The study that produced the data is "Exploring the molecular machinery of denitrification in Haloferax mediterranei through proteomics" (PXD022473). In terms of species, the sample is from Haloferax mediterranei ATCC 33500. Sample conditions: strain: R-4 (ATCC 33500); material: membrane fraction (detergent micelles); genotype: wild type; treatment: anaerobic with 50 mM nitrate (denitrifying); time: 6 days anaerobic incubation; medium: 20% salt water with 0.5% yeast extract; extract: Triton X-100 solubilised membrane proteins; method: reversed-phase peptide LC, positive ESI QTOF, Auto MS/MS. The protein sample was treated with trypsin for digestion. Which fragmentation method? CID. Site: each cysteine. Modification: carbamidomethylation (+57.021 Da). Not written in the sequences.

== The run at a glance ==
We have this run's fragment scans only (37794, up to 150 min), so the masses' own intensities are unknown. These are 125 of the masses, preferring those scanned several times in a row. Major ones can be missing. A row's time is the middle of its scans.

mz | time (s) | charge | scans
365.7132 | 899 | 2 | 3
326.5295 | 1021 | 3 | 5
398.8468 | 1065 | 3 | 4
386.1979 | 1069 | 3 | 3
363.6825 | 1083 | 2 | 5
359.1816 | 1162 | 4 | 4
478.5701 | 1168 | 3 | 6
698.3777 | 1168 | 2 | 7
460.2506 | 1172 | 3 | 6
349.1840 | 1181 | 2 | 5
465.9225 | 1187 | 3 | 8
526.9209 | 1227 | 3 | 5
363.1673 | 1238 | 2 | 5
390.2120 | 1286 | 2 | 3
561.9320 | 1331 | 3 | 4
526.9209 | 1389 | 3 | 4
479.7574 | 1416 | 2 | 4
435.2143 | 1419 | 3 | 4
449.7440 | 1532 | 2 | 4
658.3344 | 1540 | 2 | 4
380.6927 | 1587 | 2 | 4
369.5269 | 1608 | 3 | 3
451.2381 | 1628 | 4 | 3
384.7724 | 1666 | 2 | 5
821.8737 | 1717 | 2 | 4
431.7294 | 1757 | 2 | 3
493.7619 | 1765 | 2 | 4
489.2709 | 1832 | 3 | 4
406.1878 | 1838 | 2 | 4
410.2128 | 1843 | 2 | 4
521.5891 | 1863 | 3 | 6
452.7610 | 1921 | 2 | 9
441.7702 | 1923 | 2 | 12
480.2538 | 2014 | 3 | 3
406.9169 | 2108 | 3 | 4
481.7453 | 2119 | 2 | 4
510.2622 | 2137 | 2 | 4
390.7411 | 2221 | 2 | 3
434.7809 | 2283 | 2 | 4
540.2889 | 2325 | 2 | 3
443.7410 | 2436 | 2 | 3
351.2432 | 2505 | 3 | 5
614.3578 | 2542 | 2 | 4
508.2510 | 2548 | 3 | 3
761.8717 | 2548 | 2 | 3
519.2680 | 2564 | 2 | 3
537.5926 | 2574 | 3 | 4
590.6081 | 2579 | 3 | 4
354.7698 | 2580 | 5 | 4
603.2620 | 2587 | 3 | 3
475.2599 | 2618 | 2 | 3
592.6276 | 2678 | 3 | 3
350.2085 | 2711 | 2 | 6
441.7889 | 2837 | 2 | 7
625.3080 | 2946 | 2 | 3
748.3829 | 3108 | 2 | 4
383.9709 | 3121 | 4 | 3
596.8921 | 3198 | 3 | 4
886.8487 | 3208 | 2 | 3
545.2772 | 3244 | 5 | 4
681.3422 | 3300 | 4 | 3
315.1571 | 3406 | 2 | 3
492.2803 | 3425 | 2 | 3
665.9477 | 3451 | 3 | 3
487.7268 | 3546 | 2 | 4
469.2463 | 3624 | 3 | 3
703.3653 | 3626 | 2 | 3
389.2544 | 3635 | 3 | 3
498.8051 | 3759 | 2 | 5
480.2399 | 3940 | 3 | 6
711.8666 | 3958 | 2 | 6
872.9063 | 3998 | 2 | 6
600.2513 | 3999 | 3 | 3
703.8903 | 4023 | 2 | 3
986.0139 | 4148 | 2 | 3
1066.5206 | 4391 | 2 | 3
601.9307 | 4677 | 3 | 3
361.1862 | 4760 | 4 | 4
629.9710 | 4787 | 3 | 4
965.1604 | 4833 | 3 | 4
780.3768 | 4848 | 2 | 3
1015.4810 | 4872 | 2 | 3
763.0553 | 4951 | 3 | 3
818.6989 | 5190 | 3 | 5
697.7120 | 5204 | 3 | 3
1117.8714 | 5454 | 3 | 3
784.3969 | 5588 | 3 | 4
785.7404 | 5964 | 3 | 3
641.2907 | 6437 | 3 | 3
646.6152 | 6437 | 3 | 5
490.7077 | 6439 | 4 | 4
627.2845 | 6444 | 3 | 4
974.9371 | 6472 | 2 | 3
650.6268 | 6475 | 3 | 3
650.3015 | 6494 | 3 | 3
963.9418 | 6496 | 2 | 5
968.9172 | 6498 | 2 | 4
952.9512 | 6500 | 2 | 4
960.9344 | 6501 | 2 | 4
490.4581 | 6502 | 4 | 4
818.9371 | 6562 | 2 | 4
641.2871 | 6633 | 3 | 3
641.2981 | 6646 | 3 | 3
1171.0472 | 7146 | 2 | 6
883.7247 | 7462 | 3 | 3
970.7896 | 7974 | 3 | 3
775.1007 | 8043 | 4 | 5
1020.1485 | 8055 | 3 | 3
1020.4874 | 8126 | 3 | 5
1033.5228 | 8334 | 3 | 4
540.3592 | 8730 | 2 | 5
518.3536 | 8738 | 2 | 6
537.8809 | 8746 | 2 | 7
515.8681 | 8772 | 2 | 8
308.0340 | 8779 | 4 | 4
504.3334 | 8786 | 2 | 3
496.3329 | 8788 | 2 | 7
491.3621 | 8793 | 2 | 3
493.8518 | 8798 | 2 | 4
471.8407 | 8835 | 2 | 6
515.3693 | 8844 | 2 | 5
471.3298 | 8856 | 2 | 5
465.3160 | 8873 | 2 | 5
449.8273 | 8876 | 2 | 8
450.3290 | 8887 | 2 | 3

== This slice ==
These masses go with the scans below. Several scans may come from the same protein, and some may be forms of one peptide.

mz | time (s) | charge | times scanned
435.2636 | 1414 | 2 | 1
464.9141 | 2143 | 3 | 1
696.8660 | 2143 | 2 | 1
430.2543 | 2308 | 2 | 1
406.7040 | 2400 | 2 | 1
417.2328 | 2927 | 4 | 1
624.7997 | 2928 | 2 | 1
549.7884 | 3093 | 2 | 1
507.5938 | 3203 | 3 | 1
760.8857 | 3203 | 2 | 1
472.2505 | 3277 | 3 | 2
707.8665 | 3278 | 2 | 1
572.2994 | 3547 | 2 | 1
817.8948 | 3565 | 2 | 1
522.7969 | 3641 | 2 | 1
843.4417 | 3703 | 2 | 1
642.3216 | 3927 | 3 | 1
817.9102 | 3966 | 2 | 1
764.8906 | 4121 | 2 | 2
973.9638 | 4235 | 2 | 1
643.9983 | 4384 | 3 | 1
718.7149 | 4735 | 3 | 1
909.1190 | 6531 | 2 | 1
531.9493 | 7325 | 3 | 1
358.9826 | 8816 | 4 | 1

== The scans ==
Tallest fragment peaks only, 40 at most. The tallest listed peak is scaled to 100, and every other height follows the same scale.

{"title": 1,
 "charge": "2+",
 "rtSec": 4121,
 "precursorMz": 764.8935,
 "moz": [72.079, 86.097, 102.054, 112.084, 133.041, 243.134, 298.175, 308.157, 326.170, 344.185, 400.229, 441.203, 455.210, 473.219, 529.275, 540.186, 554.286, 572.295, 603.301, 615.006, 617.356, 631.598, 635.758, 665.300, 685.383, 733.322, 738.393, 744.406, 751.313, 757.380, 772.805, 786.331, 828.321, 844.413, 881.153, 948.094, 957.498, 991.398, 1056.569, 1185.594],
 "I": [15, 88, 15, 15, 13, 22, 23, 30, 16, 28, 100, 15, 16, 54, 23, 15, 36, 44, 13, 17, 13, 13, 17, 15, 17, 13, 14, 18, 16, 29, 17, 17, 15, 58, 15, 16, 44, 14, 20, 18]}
Putative IDs:
1) ETIEVISDLEPQR (98%)
Protein: SAM-dependent methyltransferase (pcm3, I3R3K7)
Labelled peaks: [(72.079, "imm. V"), (86.097, "imm. L/I"), (102.054, "a1+"), (243.134, "int IE"), (326.170, "b3-H2O+"), (344.185, "b3+"), (400.229, "y3+"), (455.210, "b4-H2O+"), (473.219, "b4+"), (529.275, "y4+"), (554.286, "b5-H2O+"), (572.295, "b5+"), (685.383, "b6+"), (757.380, "y6+"), (844.413, "y7+"), (957.498, "y8+"), (1056.569, "y9+"), (1185.594, "y10+")]

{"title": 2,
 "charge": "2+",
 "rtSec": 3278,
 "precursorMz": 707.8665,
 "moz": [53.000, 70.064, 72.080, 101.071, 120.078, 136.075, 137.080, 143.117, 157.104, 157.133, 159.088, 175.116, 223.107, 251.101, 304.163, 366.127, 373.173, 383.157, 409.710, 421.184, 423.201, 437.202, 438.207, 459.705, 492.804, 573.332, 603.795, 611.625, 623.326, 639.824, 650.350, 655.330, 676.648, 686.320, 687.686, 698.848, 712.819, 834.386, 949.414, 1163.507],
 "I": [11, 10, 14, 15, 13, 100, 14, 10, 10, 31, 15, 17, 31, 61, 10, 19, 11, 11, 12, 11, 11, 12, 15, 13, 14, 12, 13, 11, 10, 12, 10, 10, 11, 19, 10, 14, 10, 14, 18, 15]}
Putative IDs:
1) DRQDVIDLVGER (90%)
Protein: Protein-export membrane protein SecD (secD, I3R6A1)
Labelled peaks: [(72.080, "imm. V"), (101.071, "imm. Q"), (175.116, "y1+"), (304.163, "y2+"), (573.332, "y5+"), (650.350, "y11++")]

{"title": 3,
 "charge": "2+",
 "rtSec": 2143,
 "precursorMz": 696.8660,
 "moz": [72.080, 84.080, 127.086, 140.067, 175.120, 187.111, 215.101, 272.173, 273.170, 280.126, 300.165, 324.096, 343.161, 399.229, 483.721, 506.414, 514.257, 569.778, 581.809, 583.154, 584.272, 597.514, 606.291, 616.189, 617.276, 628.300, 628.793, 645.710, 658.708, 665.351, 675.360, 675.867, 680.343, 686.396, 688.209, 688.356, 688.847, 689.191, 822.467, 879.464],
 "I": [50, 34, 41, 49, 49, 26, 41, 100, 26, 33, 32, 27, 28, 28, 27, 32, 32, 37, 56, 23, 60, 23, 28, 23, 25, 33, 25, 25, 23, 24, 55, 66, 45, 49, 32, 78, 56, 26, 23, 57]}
Putative IDs:
1) LLNDDHPGVAVSR (60%)
Protein: Uncharacterized protein (HFX_5240, I3RA12), if the peptide is right
Labelled peaks: [(72.080, "imm. V"), (175.120, "y1+"), (688.356, "precursor-NH3++"), (822.467, "y8+")]

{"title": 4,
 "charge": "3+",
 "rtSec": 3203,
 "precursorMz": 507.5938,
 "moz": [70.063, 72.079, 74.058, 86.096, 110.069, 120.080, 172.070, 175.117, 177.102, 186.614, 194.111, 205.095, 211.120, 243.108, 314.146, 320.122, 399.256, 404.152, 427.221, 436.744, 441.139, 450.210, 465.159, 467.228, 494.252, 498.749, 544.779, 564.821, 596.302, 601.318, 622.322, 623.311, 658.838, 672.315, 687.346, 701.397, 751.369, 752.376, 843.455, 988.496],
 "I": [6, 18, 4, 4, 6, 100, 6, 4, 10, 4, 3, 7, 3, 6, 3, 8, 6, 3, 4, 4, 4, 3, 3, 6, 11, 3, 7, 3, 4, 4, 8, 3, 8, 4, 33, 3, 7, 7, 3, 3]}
Putative IDs:
1) FGDITHVEANYVR (90%)
Protein: Oxidoreductase (HFX_2703, I3R821)
Labelled peaks: [(72.079, "imm. V"), (74.058, "imm. T"), (86.096, "imm. L/I"), (110.069, "imm. H"), (120.080, "imm. F"), (175.117, "y1+"), (177.102, "a2+"), (205.095, "b2+"), (320.122, "b3+"), (450.210, "b8++"), (494.252, "y8++"), (544.779, "y9++"), (601.318, "y10++"), (622.322, "y5+"), (658.838, "y11++"), (687.346, "y12++"), (751.369, "y6+"), (752.376, "b7-H2O+")]

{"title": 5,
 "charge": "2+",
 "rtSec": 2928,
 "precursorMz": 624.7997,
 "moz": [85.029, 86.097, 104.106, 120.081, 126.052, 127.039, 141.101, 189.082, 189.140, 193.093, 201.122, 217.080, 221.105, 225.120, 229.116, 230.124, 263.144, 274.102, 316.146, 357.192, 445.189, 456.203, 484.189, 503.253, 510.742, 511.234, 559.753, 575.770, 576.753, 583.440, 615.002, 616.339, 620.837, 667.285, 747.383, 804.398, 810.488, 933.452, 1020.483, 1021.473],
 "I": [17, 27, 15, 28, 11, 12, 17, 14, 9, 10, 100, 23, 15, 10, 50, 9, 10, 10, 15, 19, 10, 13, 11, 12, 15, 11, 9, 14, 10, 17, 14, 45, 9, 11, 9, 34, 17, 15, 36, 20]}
Putative IDs:
1) DISEGMLEQAR (99%)
Protein: SAM-dependent methyltransferase (pcm3, I3R3K7)
Labelled peaks: [(86.097, "imm. L/I"), (201.122, "a2+"), (217.080, "int SE"), (229.116, "b2+"), (274.102, "int SEG"), (316.146, "b3+"), (357.192, "y3-NH3+"), (445.189, "b4+"), (503.253, "y4+"), (510.742, "y9++"), (616.339, "y5+"), (747.383, "y6+"), (804.398, "y7+"), (933.452, "y8+"), (1020.483, "y9+")]

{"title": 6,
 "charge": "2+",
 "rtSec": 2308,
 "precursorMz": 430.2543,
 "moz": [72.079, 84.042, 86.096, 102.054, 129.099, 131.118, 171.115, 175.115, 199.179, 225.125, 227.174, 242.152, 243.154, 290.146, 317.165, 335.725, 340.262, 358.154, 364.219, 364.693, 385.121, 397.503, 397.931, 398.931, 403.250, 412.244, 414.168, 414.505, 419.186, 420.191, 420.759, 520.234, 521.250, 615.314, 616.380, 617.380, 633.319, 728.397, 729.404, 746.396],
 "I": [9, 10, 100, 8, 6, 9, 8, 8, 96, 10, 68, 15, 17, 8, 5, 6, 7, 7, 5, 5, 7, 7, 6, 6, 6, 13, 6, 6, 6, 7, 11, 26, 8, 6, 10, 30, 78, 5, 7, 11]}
Putative IDs:
1) LLLTEDR (90%)
Protein: Protein-export membrane protein SecD (secD, I3R6A1)
Labelled peaks: [(86.096, "imm. L/I"), (102.054, "imm. E"), (199.179, "a2+"), (227.174, "b2+"), (290.146, "y2+"), (317.165, "y5++"), (340.262, "b3+"), (419.186, "y3+"), (520.234, "y4+"), (615.314, "y5-H2O+"), (633.319, "y5+"), (728.397, "y6-H2O+"), (746.396, "y6+")]

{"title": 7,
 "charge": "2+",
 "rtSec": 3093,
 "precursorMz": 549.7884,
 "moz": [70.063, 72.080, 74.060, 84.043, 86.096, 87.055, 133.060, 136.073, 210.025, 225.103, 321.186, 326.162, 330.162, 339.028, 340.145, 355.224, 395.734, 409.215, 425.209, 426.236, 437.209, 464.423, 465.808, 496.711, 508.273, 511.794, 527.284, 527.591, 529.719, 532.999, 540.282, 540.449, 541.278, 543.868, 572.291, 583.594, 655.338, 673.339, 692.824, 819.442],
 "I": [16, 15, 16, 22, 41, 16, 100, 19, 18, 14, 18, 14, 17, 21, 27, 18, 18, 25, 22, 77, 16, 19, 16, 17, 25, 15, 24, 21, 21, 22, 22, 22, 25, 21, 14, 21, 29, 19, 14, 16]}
Putative IDs:
1) LDTLETPPVN (90%)
Protein: Oxidoreductase (HFX_2703, I3R821)
Labelled peaks: [(70.063, "imm. P"), (72.080, "imm. V"), (74.060, "imm. T"), (84.043, "imm. E-H2O"), (86.096, "imm. L/I"), (87.055, "imm. N"), (133.060, "y1+"), (330.162, "b3+"), (409.215, "y4-NH3+"), (426.236, "y4+"), (527.284, "y5+"), (541.278, "precursor-NH3++"), (572.291, "b5+"), (655.338, "b6-H2O+"), (673.339, "b6+")]

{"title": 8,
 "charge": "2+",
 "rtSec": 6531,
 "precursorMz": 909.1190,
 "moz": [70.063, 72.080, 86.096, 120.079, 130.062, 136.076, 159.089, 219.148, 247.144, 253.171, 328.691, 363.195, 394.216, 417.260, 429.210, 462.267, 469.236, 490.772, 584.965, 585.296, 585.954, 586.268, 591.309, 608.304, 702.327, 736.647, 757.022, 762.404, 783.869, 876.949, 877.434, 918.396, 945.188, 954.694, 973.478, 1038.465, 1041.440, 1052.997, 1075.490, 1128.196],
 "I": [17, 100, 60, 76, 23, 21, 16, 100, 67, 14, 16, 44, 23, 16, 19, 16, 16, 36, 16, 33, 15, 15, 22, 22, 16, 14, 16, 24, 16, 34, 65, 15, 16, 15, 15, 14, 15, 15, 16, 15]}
Putative IDs: unidentified

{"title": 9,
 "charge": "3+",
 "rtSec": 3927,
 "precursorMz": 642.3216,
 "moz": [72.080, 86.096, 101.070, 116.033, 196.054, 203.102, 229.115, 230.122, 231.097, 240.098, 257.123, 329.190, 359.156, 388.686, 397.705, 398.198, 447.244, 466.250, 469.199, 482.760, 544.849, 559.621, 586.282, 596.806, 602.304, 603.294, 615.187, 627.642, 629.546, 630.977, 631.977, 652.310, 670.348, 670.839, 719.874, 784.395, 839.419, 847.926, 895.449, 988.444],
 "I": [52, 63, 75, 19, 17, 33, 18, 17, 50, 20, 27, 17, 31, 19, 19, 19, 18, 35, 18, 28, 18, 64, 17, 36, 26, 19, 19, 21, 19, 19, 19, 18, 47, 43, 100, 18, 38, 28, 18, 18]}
Putative IDs:
1) TEQQVFLDAVAAGEHPGR (99%)
Protein: Oxidoreductase (HFX_2703, I3R821)
Labelled peaks: [(72.080, "imm. V"), (86.096, "imm. L/I"), (101.070, "imm. Q"), (203.102, "a2+"), (231.097, "b2+"), (257.123, "int QQ"), (329.190, "y3+"), (359.156, "b3+"), (388.686, "y8-H2O++"), (397.705, "y8++"), (466.250, "y4+"), (469.199, "b4-H2O+"), (482.760, "y10++"), (586.282, "b5+"), (596.806, "y12++"), (652.310, "y6+"), (670.348, "y13++"), (719.874, "y14++"), (839.419, "y16-NH3++"), (847.926, "y16++")]

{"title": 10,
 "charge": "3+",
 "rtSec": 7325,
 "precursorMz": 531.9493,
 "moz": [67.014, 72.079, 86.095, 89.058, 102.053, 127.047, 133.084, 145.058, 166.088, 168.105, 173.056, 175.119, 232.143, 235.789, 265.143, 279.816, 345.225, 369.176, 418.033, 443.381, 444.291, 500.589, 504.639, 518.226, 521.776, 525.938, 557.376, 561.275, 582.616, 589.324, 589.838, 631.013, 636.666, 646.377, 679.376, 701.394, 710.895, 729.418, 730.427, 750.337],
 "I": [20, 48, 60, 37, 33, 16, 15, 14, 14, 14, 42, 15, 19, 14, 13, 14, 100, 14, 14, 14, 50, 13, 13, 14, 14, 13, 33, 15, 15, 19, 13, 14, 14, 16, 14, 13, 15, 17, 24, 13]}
Putative IDs: unassigned

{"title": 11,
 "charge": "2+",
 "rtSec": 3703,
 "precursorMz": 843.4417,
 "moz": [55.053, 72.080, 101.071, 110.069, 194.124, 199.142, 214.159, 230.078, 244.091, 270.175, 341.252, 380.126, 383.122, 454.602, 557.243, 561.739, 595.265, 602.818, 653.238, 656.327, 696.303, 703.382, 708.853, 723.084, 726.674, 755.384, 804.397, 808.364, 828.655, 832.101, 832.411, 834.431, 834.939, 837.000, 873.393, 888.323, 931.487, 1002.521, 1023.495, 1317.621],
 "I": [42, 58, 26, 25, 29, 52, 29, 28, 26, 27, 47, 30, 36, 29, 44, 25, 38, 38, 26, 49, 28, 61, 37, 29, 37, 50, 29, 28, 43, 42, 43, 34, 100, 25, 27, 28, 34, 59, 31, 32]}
Putative IDs:
1) VVAVDEAAVEPGTFGPK (90%)
Protein: Uncharacterized protein (HFX_5240, I3RA12)
Labelled peaks: [(72.080, "imm. V"), (199.142, "b2+"), (270.175, "b3+"), (703.382, "y7+"), (708.853, "y14++"), (755.384, "b8+"), (832.411, "y8+"), (834.431, "precursor-H2O++"), (834.939, "precursor-NH3++"), (931.487, "y9+"), (1002.521, "y10+"), (1317.621, "y13+")]

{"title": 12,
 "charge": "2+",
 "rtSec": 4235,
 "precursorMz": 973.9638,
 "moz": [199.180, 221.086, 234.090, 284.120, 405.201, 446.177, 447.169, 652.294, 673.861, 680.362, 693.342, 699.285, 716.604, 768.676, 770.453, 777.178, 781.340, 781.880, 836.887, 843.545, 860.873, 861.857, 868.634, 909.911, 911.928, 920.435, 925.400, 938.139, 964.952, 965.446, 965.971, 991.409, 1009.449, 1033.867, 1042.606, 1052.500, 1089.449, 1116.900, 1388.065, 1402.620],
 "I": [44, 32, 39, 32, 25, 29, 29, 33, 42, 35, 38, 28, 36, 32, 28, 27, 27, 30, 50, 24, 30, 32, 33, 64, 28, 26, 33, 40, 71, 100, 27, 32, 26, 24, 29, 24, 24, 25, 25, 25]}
Putative IDs: none found

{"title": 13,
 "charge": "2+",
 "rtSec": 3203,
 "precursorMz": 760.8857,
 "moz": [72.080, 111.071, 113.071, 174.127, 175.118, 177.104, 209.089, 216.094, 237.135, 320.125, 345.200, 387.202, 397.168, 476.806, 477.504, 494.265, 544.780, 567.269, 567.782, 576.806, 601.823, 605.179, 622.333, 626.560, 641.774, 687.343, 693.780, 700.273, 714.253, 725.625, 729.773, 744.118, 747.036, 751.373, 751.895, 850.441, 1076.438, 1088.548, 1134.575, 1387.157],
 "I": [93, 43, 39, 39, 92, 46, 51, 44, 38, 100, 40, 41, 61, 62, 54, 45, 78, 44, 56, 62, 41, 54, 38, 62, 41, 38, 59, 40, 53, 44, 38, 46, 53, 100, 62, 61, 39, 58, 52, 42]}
Same neutral mass as scan 4, at another charge and at about the same time. The peaks in common include that scan's b3+, y1+, y5+, y6+, y9++ and y12++.
Putative IDs:
1) FGDITHVEANYVR (99%)
Protein: Oxidoreductase (HFX_2703, I3R821)
Labelled peaks: [(72.080, "imm. V"), (175.118, "y1+"), (177.104, "a2+"), (320.125, "b3+"), (544.780, "y9++"), (622.333, "y5+"), (687.343, "y12++"), (751.373, "y6+"), (850.441, "y7+"), (1088.548, "y9+")]

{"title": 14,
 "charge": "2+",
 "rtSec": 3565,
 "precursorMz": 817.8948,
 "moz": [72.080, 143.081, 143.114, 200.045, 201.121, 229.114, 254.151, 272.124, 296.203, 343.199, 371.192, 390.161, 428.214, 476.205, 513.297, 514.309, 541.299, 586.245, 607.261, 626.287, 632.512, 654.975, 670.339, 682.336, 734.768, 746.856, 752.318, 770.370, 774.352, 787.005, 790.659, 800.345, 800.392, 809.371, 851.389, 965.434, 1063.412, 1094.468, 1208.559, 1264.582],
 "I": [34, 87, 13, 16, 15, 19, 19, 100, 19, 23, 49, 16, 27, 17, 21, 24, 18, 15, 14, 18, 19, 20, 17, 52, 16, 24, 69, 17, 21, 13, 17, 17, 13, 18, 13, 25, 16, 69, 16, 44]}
Putative IDs:
1) AAEVGIENVEFDEGR (99%)
Protein: SAM-dependent methyltransferase (pcm3, I3R3K7)
Labelled peaks: [(72.080, "imm. V"), (143.081, "b2+"), (272.124, "b3+"), (343.199, "a4+"), (371.192, "b4+"), (428.214, "b5+"), (476.205, "y4+"), (541.299, "b6+"), (670.339, "b7+"), (682.336, "y12++"), (746.856, "y13++"), (752.318, "y6+"), (809.371, "precursor-NH3++"), (851.389, "y7+"), (965.434, "y8+"), (1094.468, "y9+"), (1264.582, "y11+")]

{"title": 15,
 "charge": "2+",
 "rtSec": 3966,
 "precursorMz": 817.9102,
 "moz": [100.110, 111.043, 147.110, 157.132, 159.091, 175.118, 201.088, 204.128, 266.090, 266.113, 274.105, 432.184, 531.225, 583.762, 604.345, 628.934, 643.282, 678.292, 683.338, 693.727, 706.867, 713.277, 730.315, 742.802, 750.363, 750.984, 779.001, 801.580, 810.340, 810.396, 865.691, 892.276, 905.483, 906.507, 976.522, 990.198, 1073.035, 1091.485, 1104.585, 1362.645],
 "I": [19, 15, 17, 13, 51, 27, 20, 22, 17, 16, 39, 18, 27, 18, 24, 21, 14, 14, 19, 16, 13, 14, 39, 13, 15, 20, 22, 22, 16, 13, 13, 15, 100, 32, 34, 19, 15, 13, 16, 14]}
Putative IDs:
1) SGEWAQAPGFQLSTR (90%)
Protein: Protein-export membrane protein SecD (secD, I3R6A1)
Labelled peaks: [(159.091, "imm. W"), (175.118, "y1+"), (274.105, "b3+"), (531.225, "b5+"), (604.345, "y5+"), (713.277, "b7-NH3+"), (730.315, "b7+"), (810.340, "b8-NH3+"), (905.483, "y8+"), (976.522, "y9+"), (1104.585, "y10+")]

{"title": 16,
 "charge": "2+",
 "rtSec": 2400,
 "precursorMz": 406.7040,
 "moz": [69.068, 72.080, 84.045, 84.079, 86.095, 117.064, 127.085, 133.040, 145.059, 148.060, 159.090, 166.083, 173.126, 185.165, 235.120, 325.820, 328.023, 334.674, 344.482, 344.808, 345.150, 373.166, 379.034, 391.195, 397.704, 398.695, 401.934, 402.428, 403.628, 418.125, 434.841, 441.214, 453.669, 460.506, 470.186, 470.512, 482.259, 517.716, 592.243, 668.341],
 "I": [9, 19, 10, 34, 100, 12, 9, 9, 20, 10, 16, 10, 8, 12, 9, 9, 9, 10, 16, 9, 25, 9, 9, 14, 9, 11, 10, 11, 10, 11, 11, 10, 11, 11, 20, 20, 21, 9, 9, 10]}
Putative IDs:
1) GSWFTSK (75%)
Protein: Oxidoreductase (HFX_2703, I3R821), if the peptide is right
Labelled peaks: [(84.079, "imm. K-NH3"), (117.064, "a2+"), (145.059, "b2+"), (159.090, "imm. W"), (334.674, "y5++"), (482.259, "y4+"), (668.341, "y5+")]

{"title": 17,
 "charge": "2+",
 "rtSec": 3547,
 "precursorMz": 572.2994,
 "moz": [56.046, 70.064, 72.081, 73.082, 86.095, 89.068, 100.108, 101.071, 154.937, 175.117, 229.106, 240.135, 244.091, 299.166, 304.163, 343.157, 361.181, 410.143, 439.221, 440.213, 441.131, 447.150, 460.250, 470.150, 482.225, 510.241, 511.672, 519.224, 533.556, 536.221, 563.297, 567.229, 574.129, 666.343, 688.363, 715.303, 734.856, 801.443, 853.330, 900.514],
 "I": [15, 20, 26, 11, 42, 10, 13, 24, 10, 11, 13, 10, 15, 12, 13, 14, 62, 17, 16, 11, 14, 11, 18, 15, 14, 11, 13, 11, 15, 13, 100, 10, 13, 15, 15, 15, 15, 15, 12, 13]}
Putative IDs:
1) QDVIDLVGER (90%)
Protein: Protein-export membrane protein SecD (secD, I3R6A1)
Labelled peaks: [(72.081, "imm. V"), (86.095, "imm. L/I"), (101.071, "a1+"), (175.117, "y1+"), (244.091, "b2+"), (304.163, "y2+"), (343.157, "b3+"), (361.181, "y3+"), (439.221, "b4-NH3+"), (460.250, "y4+"), (563.297, "precursor-H2O++"), (666.343, "b6-H2O+"), (688.363, "y6+"), (801.443, "y7+"), (900.514, "y8+")]

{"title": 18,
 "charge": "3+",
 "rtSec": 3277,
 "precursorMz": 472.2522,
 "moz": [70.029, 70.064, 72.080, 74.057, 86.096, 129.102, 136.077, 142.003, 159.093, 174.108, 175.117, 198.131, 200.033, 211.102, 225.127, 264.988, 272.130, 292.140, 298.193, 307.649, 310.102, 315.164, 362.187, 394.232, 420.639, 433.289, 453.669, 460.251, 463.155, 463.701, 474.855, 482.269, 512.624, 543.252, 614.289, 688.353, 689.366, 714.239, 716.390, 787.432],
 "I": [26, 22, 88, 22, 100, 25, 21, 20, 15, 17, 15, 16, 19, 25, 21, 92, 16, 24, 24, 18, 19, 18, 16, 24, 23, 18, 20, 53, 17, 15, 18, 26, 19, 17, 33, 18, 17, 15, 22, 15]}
Compared with scan 17, this peptide measures about 271.15 Da heavier. Recurring here: scan 17's y1+, y4+ and y6+.
Putative IDs:
1) DRQDVIDLVGER (90%)
Protein: Protein-export membrane protein SecD (secD, I3R6A1)
Labelled peaks: [(72.080, "imm. V"), (86.096, "imm. L/I"), (175.117, "y1+"), (307.649, "b5++"), (460.251, "y4+"), (614.289, "b5+"), (688.353, "y6+")]

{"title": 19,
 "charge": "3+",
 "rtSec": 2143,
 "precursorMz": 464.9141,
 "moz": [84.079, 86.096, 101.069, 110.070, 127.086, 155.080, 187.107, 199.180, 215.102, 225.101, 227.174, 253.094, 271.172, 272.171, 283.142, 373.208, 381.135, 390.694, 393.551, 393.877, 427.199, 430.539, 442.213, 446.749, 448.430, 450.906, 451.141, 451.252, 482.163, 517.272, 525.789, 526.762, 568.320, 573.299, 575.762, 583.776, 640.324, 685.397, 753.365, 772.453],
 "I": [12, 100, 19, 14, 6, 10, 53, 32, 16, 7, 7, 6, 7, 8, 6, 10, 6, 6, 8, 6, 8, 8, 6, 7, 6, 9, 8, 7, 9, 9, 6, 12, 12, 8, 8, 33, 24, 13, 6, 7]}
Putative IDs:
1) LLNDDHPGVAVSR (90%)
Protein: Uncharacterized protein (HFX_5240, I3RA12)
Labelled peaks: [(86.096, "imm. L/I"), (110.070, "imm. H"), (127.086, "int PG-CO"), (155.080, "int PG"), (187.107, "int VS"), (199.180, "a2+"), (227.174, "b2+"), (253.094, "int DH"), (482.163, "int NDDH"), (526.762, "y10++"), (583.776, "y11++"), (640.324, "y12++"), (685.397, "y7+")]

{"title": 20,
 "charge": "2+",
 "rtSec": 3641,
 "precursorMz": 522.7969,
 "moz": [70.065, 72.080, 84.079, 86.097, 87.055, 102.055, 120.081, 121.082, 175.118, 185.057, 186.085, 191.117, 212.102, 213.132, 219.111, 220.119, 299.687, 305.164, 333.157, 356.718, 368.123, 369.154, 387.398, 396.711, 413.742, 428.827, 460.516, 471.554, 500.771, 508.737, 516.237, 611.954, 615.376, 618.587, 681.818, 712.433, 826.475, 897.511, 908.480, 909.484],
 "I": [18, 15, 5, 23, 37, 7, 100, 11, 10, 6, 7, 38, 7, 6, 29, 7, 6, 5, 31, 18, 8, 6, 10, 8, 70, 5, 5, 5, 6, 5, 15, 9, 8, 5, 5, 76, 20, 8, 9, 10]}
Putative IDs:
1) FANPVEVIR (99%)
Protein: Oxidoreductase (HFX_2703, I3R821)
Labelled peaks: [(70.065, "imm. P"), (72.080, "imm. V"), (86.097, "imm. L/I"), (87.055, "imm. N"), (102.055, "imm. E"), (120.081, "imm. F"), (175.118, "y1+"), (186.085, "int AN"), (191.117, "a2+"), (212.102, "int NP"), (219.111, "b2+"), (305.164, "a3+"), (333.157, "b3+"), (356.718, "y6++"), (413.742, "y7++"), (615.376, "y5+"), (712.433, "y6+"), (826.475, "y7+"), (897.511, "y8+")]

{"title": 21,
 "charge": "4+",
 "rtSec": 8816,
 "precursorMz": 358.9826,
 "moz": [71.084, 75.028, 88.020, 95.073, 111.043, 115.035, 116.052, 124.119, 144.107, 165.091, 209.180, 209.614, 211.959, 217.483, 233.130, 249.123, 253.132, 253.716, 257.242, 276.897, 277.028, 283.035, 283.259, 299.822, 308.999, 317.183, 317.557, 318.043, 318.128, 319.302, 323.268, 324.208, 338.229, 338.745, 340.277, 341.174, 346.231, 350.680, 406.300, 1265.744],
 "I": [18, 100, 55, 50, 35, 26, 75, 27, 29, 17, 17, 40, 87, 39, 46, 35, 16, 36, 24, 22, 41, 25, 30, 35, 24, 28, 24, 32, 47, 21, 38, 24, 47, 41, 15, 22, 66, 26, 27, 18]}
Putative IDs: no reliable match

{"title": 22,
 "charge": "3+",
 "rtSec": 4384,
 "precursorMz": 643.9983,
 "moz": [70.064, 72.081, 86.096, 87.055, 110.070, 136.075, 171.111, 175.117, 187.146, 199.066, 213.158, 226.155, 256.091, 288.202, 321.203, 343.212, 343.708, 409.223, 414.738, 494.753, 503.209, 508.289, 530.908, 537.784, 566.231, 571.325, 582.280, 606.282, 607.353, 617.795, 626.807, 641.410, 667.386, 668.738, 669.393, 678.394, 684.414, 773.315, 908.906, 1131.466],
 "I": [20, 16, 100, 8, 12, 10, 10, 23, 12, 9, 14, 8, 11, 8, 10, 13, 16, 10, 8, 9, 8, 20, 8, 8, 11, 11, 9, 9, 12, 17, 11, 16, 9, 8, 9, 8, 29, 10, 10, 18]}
Putative IDs:
1) INLHITTADGDTAVVSFR (90%)
Protein: Uncharacterized protein (HFX_5240, I3RA12)
Labelled peaks: [(72.081, "imm. V"), (86.096, "imm. L/I"), (87.055, "imm. N"), (110.070, "imm. H"), (171.111, "int AV"), (175.117, "y1+"), (409.223, "y3+"), (508.289, "y4+"), (607.353, "y5+"), (617.795, "b12-H2O++"), (626.807, "b12++"), (678.394, "y6+")]

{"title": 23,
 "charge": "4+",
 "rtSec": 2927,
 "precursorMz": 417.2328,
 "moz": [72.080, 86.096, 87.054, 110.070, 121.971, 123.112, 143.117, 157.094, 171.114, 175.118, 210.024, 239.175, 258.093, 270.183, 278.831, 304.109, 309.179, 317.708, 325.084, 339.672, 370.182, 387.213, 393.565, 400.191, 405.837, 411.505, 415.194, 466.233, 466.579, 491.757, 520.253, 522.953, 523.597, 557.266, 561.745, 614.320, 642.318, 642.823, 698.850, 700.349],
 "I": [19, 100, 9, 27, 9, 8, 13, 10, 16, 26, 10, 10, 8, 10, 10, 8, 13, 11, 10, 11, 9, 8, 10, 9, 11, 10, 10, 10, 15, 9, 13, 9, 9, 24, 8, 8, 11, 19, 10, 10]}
Putative IDs:
1) VGIIGLGNIGHHHADR (90%)
Protein: Oxidoreductase (HFX_2703, I3R821)
Labelled peaks: [(72.080, "imm. V"), (86.096, "imm. L/I"), (87.054, "imm. N"), (110.070, "imm. H"), (143.117, "int GI-CO"), (157.094, "b2+"), (171.114, "int GI"), (175.118, "y1+"), (270.183, "b3+"), (415.194, "y7++"), (520.253, "y9-NH3++"), (522.953, "y15+++"), (557.266, "y10++"), (642.318, "y12++"), (698.850, "y13++")]

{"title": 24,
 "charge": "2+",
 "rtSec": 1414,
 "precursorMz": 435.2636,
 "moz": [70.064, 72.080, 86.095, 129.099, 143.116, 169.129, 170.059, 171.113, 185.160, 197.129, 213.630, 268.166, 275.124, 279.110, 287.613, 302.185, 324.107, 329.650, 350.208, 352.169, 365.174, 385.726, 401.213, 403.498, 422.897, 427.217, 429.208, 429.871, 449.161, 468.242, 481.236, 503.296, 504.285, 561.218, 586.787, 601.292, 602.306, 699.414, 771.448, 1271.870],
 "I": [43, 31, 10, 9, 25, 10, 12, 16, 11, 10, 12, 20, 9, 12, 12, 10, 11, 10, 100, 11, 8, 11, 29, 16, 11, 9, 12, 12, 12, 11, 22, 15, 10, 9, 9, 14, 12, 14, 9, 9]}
Putative IDs:
1) VAPVVASAR (95%)
Protein: Uncharacterized protein (HFX_5240, I3RA12)
Labelled peaks: [(70.064, "imm. P"), (72.080, "imm. V"), (143.116, "a2+"), (171.113, "b2+"), (197.129, "int PV"), (268.166, "b3+"), (350.208, "y7++"), (385.726, "y8++"), (503.296, "y5+"), (699.414, "y7+")]

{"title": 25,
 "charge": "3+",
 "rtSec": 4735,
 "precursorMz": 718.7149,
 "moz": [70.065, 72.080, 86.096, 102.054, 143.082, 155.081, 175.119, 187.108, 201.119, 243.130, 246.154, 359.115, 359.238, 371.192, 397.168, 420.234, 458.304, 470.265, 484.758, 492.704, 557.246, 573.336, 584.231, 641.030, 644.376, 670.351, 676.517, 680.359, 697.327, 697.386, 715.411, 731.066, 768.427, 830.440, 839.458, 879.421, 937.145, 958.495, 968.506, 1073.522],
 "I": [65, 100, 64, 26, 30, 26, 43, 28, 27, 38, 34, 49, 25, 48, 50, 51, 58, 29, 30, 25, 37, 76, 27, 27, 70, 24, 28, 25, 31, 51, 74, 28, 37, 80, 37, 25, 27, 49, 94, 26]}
Putative IDs:
1) VIEQQVAAELDGADAADVIAR (90%)
Protein: Protein-export membrane protein SecD (secD, I3R6A1)
Labelled peaks: [(72.080, "imm. V"), (86.096, "imm. L/I"), (102.054, "imm. E"), (143.082, "int AA"), (175.119, "y1+"), (246.154, "y2+"), (359.238, "y3+"), (371.192, "int IEQ"), (458.304, "y4+"), (470.265, "b4+"), (573.336, "y5+"), (644.376, "y6+"), (680.359, "b6-NH3+"), (697.386, "b6+"), (715.411, "y7+"), (768.427, "b7+"), (830.440, "y8+"), (839.458, "b8+"), (958.495, "y10+"), (968.506, "b9+"), (1073.522, "y11+")]

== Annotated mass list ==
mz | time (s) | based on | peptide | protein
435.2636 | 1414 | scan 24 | VAPVVASAR | Uncharacterized protein (I3RA12)
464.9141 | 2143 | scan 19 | LLNDDHPGVAVSR | Uncharacterized protein (I3RA12)
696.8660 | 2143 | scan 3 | LLNDDHPGVAVSR (uncertain) | Uncharacterized protein (I3RA12), if the peptide is right
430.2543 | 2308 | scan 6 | LLLTEDR | secD
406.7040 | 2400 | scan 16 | GSWFTSK (uncertain) | Oxidoreductase (I3R821), if the peptide is right
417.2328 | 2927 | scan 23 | VGIIGLGNIGHHHADR | Oxidoreductase (I3R821)
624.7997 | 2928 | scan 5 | DISEGMLEQAR | pcm3
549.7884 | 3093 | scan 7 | LDTLETPPVN | Oxidoreductase (I3R821)
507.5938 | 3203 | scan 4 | FGDITHVEANYVR | Oxidoreductase (I3R821)
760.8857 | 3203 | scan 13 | FGDITHVEANYVR | Oxidoreductase (I3R821)
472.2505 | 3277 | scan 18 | DRQDVIDLVGER | secD
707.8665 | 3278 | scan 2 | DRQDVIDLVGER | secD
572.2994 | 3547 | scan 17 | QDVIDLVGER | secD
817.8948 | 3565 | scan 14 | AAEVGIENVEFDEGR | pcm3
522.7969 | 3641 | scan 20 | FANPVEVIR | Oxidoreductase (I3R821)
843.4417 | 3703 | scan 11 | VVAVDEAAVEPGTFGPK | Uncharacterized protein (I3RA12)
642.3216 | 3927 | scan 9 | TEQQVFLDAVAAGEHPGR | Oxidoreductase (I3R821)
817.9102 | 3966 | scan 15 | SGEWAQAPGFQLSTR | secD
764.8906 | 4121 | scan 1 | ETIEVISDLEPQR | pcm3
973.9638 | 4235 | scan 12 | unlabelled | -
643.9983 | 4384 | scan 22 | INLHITTADGDTAVVSFR | Uncharacterized protein (I3RA12)
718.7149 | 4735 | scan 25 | VIEQQVAAELDGADAADVIAR | secD
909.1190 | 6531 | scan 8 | unlabelled | -
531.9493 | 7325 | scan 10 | unlabelled | -
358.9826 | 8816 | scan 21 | unlabelled | -

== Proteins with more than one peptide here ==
- Scans 1, 5 and 14: 3 peptides of SAM-dependent methyltransferase (pcm3, I3R3K7). These scans cover residues 72-82, 85-99 and 130-142 of its 208 residues.
- Scans 2, 6, 15, 17, 18 and 25: 5 peptides of Protein-export membrane protein SecD (secD, I3R6A1). These scans cover residues 77-97, 181-192, 308-322 and 517-523 of its 523 residues.
- Scans 4, 7, 9, 13, 20 and 23: 5 peptides of Oxidoreductase (HFX_2703, I3R821). These scans cover residues 9-24, 126-134, 142-154, 308-325 and 353-362 of its 362 residues. Scan 16 may belong here too.
- Scans 11, 19, 22 and 24: 4 peptides of Uncharacterized protein (HFX_5240, I3RA12). These scans cover residues 118-126, 167-183, 215-232 and 264-276 of its 320 residues. Scan 3 may belong here too.